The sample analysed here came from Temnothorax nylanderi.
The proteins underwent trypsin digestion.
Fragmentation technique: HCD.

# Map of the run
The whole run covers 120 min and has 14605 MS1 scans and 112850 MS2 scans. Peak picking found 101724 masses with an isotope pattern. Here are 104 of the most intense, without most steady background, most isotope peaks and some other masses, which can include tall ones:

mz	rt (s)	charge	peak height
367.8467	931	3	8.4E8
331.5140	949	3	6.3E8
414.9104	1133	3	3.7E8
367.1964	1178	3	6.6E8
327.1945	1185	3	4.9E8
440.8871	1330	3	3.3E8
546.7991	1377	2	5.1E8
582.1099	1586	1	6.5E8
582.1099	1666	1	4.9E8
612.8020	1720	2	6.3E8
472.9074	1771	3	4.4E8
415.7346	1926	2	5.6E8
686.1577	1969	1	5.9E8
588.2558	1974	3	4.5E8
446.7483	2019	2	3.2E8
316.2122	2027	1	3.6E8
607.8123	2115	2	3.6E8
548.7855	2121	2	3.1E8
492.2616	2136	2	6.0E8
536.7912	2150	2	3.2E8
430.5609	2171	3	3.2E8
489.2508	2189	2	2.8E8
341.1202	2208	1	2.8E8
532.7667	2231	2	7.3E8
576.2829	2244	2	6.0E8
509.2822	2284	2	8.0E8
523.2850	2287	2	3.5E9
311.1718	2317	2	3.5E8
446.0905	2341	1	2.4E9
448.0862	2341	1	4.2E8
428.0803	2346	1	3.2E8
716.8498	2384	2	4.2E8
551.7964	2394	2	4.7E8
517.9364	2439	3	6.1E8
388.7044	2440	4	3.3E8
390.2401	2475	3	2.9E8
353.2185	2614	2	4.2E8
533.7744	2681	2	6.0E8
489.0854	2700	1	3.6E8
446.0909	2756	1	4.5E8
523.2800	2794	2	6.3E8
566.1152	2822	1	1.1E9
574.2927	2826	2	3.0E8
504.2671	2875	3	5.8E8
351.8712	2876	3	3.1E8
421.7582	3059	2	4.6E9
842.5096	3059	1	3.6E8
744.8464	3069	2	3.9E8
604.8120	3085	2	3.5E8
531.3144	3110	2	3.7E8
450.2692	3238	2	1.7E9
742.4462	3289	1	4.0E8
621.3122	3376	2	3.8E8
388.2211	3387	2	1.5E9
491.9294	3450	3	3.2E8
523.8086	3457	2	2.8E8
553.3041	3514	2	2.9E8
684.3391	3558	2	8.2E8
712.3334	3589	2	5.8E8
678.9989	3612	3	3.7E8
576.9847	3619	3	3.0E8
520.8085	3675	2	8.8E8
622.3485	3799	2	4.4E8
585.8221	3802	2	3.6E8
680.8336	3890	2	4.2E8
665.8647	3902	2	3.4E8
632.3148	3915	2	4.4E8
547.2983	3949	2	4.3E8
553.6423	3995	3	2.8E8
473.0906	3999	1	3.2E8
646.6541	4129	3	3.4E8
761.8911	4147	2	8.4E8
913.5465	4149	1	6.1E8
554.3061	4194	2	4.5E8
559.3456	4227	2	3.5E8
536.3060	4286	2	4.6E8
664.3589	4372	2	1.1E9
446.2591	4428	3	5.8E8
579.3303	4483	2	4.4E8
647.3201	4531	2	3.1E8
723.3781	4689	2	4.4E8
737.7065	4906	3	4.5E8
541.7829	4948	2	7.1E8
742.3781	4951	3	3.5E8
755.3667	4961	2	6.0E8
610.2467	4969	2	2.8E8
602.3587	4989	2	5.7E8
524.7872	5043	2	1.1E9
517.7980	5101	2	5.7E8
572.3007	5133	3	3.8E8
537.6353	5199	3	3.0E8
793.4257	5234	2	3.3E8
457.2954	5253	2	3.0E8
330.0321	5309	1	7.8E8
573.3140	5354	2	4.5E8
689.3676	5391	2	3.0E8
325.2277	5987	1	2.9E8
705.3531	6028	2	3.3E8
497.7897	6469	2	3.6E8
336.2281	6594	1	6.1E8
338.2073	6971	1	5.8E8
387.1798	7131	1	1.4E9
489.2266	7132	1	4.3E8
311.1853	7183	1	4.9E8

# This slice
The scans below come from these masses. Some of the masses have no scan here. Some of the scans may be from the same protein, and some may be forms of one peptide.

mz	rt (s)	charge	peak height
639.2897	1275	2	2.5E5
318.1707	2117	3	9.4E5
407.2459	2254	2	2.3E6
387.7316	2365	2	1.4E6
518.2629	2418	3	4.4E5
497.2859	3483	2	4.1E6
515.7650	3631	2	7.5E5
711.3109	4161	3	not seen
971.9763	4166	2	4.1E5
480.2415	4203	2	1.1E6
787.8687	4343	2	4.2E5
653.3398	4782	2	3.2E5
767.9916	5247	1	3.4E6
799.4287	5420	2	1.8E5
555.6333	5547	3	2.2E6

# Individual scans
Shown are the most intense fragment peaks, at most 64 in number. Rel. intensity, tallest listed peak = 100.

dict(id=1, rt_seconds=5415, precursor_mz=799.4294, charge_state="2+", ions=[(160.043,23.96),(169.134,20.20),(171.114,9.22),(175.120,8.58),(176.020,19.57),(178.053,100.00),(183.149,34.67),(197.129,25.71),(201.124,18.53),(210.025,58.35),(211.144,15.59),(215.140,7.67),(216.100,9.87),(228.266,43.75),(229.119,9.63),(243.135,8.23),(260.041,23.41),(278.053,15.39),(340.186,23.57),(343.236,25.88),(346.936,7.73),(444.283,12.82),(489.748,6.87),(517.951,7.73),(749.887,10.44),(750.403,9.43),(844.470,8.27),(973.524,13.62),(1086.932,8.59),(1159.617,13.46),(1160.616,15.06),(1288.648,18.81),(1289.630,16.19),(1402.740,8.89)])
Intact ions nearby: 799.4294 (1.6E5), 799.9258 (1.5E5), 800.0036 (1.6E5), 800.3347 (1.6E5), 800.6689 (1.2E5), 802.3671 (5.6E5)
Best match: VPIEWESVDVTPVK
Match probability: 99%
From: Isocitrate dehydrogenase [NAD] subunit, mitochondrial (LOC112453255, A0A6J1PK00, Temnothorax curvispinosus)
Explained peaks:
343.236,y(3)
444.283,y(4)
973.524,y(9)
1159.617,y(10)
1288.648,y(11)
749.887,y(13)++
197.129,b(2)
169.134,a(2)
340.186,int. PIE
1160.616,y(10) isotope

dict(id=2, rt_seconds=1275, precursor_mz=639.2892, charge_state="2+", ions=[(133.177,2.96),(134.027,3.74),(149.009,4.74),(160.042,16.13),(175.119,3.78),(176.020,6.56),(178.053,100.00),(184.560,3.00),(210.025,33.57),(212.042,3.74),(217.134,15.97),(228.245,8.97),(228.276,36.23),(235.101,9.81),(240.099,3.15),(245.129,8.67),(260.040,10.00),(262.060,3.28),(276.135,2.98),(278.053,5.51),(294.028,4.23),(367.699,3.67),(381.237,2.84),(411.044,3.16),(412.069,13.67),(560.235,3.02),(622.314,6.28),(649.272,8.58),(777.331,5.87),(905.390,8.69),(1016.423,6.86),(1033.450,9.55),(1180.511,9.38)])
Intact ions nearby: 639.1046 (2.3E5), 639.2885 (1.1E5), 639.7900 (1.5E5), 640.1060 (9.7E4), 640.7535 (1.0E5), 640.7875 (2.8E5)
Best match: PFQQQGEQC[Carbamidomethyl]R
Match probability: 99%
From: Astakine-like (LOC112453564, A0A6J1PKH0, Temnothorax curvispinosus)
Explained peaks:
175.119,y(1)
649.272,y(5)
777.331,y(6)
905.390,y(7)
1033.450,y(8)
1180.511,y(9)
245.129,b(2)
1016.423,y(8)-NH3
217.134,a(2)

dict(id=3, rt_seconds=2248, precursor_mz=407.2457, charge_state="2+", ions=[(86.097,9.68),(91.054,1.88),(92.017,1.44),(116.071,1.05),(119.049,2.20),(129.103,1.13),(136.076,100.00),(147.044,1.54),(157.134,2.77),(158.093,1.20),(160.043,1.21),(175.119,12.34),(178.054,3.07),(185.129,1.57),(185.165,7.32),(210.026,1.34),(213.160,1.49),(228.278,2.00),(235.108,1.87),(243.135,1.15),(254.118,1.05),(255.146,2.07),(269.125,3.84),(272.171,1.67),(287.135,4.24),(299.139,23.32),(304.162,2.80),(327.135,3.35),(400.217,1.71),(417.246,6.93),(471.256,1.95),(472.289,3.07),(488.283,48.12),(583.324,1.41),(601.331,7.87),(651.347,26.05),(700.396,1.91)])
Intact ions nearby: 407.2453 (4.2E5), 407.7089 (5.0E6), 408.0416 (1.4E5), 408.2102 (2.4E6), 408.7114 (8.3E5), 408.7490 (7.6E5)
Best match: LVETVPR
Match probability: 99%
From: beta-glucosidase (LOC112457960, A0A6J1Q6M3, Temnothorax curvispinosus)
Explained peaks:
175.119,y(1)
272.171,y(2)
472.289,y(4)
601.331,y(5)
700.396,y(6)
213.160,b(2)
158.093,y(1)-NH3
255.146,y(2)-NH3
583.324,y(5)-H2O
185.165,a(2)
86.097,imm(L/I)

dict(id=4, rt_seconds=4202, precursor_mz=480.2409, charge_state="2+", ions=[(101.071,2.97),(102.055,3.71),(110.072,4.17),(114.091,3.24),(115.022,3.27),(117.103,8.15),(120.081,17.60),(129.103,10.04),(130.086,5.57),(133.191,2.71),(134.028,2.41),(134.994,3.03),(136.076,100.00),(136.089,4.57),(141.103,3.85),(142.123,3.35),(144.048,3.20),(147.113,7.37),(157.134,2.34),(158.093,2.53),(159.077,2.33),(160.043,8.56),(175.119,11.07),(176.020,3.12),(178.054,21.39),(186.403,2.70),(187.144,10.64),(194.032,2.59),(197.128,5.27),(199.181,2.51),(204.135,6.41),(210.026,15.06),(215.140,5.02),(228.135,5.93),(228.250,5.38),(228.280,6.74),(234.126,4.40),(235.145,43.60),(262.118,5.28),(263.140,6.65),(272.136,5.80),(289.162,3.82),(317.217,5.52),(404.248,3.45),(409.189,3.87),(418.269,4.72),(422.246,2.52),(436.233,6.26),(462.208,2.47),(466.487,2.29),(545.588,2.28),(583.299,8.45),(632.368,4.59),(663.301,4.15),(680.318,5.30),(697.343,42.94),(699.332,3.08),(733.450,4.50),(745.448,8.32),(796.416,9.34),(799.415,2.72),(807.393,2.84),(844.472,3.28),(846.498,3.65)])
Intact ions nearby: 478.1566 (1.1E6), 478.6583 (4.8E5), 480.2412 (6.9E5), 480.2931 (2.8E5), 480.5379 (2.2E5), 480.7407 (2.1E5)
Best match: YVNFFNR
Match probability: 99%
From: Cytochrome c oxidase subunit 5A, mitochondrial (LOC112466309, A0A6J1RBG8, Temnothorax curvispinosus)
Explained peaks:
175.119,y(1)
289.162,y(2)
436.233,y(3)
583.299,y(4)
697.343,y(5)
796.416,y(6)
263.140,b(2)
158.093,y(1)-NH3
272.136,y(2)-NH3
680.318,y(5)-NH3
235.145,a(2)
234.126,int. NF-CO
262.118,int. NF
409.189,int. NFF
120.081,imm(F)
136.076,imm(Y)

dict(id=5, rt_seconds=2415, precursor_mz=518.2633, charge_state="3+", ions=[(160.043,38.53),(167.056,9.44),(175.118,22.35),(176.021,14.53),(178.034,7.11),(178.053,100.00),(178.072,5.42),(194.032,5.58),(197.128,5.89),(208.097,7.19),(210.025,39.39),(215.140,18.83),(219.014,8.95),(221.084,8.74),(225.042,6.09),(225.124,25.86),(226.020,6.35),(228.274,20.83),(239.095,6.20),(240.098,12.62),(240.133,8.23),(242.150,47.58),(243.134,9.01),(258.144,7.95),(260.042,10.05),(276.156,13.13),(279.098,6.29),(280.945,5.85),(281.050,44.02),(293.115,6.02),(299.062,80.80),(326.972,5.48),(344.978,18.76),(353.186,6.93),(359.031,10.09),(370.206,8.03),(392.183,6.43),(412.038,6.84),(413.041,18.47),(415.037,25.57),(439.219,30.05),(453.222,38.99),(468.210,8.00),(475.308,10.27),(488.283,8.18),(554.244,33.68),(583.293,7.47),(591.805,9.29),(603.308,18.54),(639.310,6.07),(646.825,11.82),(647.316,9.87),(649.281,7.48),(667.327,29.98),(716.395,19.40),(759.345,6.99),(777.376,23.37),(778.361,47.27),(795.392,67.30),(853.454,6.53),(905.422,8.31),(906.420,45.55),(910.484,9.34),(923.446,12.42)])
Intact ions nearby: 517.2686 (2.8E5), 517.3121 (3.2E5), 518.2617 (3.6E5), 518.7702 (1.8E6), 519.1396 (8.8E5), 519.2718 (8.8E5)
Best match: LEQTGNGHIDEALR
Match probability: 99%
From: Phosphatidylinositol-binding clathrin assembly protein unc-11 isoform X1 (LOC112466777, A0A6J1RD84, Temnothorax curvispinosus)
Explained peaks:
175.118,y(1)
488.283,y(4)
603.308,y(5)
716.395,y(6)
853.454,y(7)
910.484,y(8)
591.805,y(11)++
243.134,b(2)
583.293,y(11)-NH3++
646.825,y(12)-H2O++
647.316,y(12)-NH3++
225.124,b(2)-H2O
353.186,b(3)-H2O
215.140,a(2)

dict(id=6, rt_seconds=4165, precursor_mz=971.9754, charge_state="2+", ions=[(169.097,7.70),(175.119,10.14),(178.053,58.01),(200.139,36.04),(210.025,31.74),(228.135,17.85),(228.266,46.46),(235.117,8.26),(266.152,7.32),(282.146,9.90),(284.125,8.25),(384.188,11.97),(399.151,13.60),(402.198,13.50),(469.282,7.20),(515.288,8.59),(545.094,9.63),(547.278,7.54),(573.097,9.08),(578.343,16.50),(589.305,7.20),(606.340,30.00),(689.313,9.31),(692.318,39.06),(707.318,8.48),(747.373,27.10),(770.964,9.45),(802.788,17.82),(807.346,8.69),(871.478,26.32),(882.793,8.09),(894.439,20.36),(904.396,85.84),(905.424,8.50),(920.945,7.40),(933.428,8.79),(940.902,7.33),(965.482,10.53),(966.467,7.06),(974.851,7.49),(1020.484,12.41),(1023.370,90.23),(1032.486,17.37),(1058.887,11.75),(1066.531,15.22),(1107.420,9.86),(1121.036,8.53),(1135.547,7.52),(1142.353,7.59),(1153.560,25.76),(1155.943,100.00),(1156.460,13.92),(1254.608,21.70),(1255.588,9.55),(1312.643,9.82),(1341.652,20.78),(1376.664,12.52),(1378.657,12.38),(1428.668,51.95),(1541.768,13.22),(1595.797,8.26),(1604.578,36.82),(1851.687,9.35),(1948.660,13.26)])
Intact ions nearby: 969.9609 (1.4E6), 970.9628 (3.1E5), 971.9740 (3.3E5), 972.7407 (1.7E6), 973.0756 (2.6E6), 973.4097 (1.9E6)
Best match: SGVSALSSTSTAFGTAASNAR
Match probability: 99%
From: Phosphatidylinositol-binding clathrin assembly protein unc-11 isoform X1 (LOC112466777, A0A6J1RD84, Temnothorax curvispinosus)
Explained peaks:
175.119,y(1)
589.305,y(6)
747.373,y(8)
894.439,y(9)
965.482,y(10)
1066.531,y(11)
1153.560,y(12)
1254.608,y(13)
1341.652,y(14)
1428.668,y(15)
1541.768,y(16)
402.198,b(5)
515.288,b(6)
1135.547,y(12)-H2O
384.188,b(5)-H2O

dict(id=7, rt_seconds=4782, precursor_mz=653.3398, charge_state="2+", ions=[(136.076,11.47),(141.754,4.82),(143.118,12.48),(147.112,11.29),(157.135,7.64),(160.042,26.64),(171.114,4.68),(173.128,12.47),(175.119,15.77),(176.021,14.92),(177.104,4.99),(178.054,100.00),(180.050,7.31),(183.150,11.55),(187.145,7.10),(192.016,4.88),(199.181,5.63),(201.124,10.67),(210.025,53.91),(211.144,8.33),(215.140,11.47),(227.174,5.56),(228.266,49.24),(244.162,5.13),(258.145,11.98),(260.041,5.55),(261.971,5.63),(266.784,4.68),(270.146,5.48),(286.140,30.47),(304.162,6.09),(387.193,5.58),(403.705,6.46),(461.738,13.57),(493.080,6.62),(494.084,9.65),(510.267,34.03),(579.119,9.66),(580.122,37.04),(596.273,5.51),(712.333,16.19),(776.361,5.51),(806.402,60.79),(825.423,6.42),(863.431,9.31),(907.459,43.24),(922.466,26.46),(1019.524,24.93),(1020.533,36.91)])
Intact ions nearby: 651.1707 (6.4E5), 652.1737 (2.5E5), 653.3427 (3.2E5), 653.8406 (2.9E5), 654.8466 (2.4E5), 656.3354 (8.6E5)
Best match: DGIITPIYEER
Match probability: 90%
From: Putative alpha-L-fucosidase (LOC112455171, A0A6J1PTS3, Temnothorax curvispinosus)
Explained peaks:
175.119,y(1)
304.162,y(2)
596.273,y(4)
806.402,y(6)
403.705,y(6)++
907.459,y(7)
1020.533,y(8)
286.140,b(3)
258.145,a(3)
136.076,imm(Y)

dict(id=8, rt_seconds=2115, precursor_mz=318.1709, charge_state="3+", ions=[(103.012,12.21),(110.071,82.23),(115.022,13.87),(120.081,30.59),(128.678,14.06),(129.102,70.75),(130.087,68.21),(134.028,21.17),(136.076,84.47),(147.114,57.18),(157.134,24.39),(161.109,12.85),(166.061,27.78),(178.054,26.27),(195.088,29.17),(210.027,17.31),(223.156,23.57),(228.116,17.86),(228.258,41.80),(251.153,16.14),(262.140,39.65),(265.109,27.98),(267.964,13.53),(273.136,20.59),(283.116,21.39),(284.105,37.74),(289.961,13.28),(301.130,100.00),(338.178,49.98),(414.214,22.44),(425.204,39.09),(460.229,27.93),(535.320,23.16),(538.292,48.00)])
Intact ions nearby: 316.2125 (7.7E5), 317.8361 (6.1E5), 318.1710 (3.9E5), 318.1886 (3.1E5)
Best match: IYHIYDK at M+1
Match probability: 99%
From: beta-glucosidase (LOC112457960, A0A6J1Q6M3, Temnothorax curvispinosus)
Explained peaks:
147.114,y(1)
262.140,y(2)
425.204,y(3)
538.292,y(4)
338.178,y(5)++
414.214,b(3)
129.102,y(1)-H2O
130.087,y(1)-NH3
223.156,int. HI-CO
251.153,int. HI
273.136,int. YH-CO
301.130,int. YH
110.071,imm(H)
136.076,imm(Y)

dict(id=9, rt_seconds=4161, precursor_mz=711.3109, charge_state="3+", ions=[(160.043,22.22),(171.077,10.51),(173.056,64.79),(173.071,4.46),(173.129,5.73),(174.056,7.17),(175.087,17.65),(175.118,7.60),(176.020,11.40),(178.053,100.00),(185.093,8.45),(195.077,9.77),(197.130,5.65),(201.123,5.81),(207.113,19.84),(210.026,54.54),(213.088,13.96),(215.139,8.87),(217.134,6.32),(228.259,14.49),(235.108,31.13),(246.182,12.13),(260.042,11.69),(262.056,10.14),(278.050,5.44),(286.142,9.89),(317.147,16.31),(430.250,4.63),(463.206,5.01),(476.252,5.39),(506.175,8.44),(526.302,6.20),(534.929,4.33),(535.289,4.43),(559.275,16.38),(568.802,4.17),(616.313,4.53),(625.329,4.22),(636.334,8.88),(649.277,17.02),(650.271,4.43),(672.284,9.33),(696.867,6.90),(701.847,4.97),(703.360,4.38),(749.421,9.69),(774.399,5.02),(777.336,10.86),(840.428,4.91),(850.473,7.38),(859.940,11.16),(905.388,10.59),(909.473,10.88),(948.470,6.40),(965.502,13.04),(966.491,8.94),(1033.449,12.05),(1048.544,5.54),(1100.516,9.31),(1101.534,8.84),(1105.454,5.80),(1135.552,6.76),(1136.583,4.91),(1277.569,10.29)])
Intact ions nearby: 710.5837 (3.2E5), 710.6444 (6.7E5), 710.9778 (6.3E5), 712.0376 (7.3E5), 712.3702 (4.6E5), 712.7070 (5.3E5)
Best match: YAIPTC[Carbamidomethyl]M[Oxidation]PFQQQGEQC[Carbamidomethyl]R at M+2
Match probability: 90%
From: Astakine-like (LOC112453564, A0A6J1PKH0, Temnothorax curvispinosus)
Explained peaks:
175.118,y(1)
463.206,y(3)
649.277,y(5)
777.336,y(6)
905.388,y(7)
1033.449,y(8)
1277.569,y(10)
235.108,b(2)
207.113,a(2)

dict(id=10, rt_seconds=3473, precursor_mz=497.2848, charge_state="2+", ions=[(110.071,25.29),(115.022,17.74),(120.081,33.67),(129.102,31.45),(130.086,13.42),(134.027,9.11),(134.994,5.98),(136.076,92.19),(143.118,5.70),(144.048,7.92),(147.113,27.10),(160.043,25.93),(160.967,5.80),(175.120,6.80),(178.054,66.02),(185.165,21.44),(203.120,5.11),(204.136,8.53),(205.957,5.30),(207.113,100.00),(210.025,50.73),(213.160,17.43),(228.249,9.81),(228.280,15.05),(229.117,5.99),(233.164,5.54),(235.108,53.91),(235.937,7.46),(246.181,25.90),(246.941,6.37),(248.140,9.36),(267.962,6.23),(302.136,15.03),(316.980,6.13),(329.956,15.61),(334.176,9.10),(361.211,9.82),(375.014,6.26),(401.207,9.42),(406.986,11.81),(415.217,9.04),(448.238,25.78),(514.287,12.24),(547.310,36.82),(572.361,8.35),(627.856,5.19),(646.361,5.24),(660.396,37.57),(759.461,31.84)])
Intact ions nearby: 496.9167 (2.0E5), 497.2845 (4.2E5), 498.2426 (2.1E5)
Best match: unknown

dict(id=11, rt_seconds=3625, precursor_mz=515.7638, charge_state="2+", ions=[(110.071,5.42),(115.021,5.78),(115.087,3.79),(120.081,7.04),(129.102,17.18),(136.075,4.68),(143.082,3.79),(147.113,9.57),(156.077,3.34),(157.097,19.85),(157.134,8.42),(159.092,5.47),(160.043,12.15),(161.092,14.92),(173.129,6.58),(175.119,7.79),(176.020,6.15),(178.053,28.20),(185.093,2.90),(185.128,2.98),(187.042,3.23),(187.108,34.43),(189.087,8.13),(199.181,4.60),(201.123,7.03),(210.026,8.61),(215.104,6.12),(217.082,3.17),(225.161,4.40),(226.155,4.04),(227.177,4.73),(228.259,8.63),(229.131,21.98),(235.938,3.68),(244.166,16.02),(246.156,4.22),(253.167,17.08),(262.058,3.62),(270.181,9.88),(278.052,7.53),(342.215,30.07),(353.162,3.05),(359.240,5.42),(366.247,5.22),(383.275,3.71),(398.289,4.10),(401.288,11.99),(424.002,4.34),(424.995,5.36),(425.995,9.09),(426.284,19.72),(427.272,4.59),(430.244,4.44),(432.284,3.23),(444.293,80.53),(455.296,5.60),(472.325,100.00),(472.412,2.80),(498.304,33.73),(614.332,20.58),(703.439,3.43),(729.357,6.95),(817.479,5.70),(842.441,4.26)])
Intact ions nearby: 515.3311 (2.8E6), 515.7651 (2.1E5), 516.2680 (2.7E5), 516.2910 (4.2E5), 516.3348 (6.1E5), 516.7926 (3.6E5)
Best match: TSIDPSWPK
Match probability: 90%
From: beta-glucosidase (LOC112457960, A0A6J1Q6M3, Temnothorax curvispinosus)
Explained peaks:
147.113,y(1)
244.166,y(2)
430.244,y(3)
614.332,y(5)
729.357,y(6)
842.441,y(7)
189.087,b(2)
129.102,y(1)-H2O
226.155,y(2)-H2O
161.092,a(2)
159.092,imm(W)

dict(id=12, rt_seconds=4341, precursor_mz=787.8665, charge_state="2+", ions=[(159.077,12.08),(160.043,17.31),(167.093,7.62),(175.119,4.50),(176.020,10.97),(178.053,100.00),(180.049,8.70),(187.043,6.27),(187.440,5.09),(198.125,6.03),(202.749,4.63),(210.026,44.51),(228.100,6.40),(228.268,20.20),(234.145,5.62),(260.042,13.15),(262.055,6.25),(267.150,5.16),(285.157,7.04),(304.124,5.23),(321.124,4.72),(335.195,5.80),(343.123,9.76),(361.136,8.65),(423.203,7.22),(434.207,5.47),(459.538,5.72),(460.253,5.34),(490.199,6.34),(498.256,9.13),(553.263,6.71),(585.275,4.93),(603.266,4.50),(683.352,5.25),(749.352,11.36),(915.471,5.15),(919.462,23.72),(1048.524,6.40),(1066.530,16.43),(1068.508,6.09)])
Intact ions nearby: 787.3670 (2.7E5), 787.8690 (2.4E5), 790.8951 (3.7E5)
Best match: GTSDFFGLNHYTSK at M+1
Match probability: 90%
From: beta-glucosidase (LOC112457960, A0A6J1Q6M3, Temnothorax curvispinosus)
Explained peaks:
234.145,y(2)
335.195,y(3)
498.256,y(4)
749.352,y(6)
919.462,y(8)
1066.530,y(9)
159.077,b(2)
361.136,b(4)
1048.524,y(9)-H2O
228.100,b(3)-H2O
343.123,b(4)-H2O
490.199,b(5)-H2O
285.157,int. GLN

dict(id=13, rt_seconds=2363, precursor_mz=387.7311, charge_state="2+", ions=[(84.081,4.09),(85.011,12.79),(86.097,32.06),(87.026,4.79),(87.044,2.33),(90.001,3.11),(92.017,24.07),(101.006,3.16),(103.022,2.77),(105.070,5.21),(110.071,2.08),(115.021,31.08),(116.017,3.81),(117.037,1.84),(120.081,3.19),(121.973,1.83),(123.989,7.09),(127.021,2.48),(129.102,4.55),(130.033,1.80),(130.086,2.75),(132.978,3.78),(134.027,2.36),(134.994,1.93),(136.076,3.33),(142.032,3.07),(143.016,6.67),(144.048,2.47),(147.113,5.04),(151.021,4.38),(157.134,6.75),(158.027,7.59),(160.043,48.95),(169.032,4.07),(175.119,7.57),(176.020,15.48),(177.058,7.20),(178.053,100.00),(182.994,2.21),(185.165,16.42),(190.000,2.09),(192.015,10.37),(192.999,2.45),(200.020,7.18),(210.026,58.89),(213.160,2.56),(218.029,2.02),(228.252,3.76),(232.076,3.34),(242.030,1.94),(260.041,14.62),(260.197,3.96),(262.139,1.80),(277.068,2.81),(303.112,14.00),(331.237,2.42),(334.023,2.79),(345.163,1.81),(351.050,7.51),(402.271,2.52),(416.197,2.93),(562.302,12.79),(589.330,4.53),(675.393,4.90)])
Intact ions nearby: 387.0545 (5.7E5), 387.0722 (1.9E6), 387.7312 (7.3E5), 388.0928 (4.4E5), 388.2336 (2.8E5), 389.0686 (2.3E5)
Best match: VIC[Carbamidomethyl]AALK
Match probability: 90%
From: Cytochrome c oxidase subunit 5A, mitochondrial (LOC112466309, A0A6J1RBG8, Temnothorax curvispinosus)
Explained peaks:
147.113,y(1)
260.197,y(2)
331.237,y(3)
402.271,y(4)
562.302,y(5)
675.393,y(6)
213.160,b(2)
129.102,y(1)-H2O
130.086,y(1)-NH3
185.165,a(2)
84.081,imm(K-NH3)
86.097,imm(L/I)

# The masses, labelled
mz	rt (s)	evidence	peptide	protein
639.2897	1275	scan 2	PFQQQGEQC[Carbamidomethyl]R	Astakine-like (A0A6J1PKH0)
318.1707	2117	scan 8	IYHIYDK at M+1	beta-glucosidase (A0A6J1Q6M3)
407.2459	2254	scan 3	LVETVPR	beta-glucosidase (A0A6J1Q6M3)
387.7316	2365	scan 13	VIC[Carbamidomethyl]AALK	Cytochrome c oxidase subunit 5A, mitochondrial (A0A6J1RBG8)
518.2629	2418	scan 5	LEQTGNGHIDEALR	Phosphatidylinositol-binding clathrin assembly protein unc-11 isoform X1 (A0A6J1RD84)
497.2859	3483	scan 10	not assigned	-
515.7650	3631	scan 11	TSIDPSWPK	beta-glucosidase (A0A6J1Q6M3)
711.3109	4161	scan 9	YAIPTC[Carbamidomethyl]M[Oxidation]PFQQQGEQC[Carbamidomethyl]R at M+2	Astakine-like (A0A6J1PKH0)
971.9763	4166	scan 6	SGVSALSSTSTAFGTAASNAR	Phosphatidylinositol-binding clathrin assembly protein unc-11 isoform X1 (A0A6J1RD84)
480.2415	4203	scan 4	YVNFFNR	Cytochrome c oxidase subunit 5A, mitochondrial (A0A6J1RBG8)
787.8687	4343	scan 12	GTSDFFGLNHYTSK at M+1	beta-glucosidase (A0A6J1Q6M3)
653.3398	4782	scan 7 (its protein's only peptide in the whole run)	DGIITPIYEER	Putative alpha-L-fucosidase (A0A6J1PTS3) (rests on one peptide)
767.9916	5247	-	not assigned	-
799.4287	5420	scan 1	VPIEWESVDVTPVK	Isocitrate dehydrogenase [NAD] subunit, mitochondrial (A0A6J1PK00)
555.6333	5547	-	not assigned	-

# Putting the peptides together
- Scans 2 and 9: 2 peptides of Astakine-like (LOC112453564, A0A6J1PKH0, Temnothorax curvispinosus). These scans cover residues 49-65 of its 109 residues.
- Scans 3, 8, 11 and 12: 4 peptides of beta-glucosidase (LOC112457960, A0A6J1Q6M3, Temnothorax curvispinosus). These scans cover residues 11-17, 104-124 and 138-146 of its 281 residues.
- Scans 4 and 13: 2 peptides of Cytochrome c oxidase subunit 5A, mitochondrial (LOC112466309, A0A6J1RBG8, Temnothorax curvispinosus). These scans cover residues 49-55 and 81-87 of its 154 residues.
- Scans 5 and 6: 2 peptides of Phosphatidylinositol-binding clathrin assembly protein unc-11 isoform X1 (LOC112466777, A0A6J1RD84, Temnothorax curvispinosus). These scans cover residues 315-349 of its 926 residues.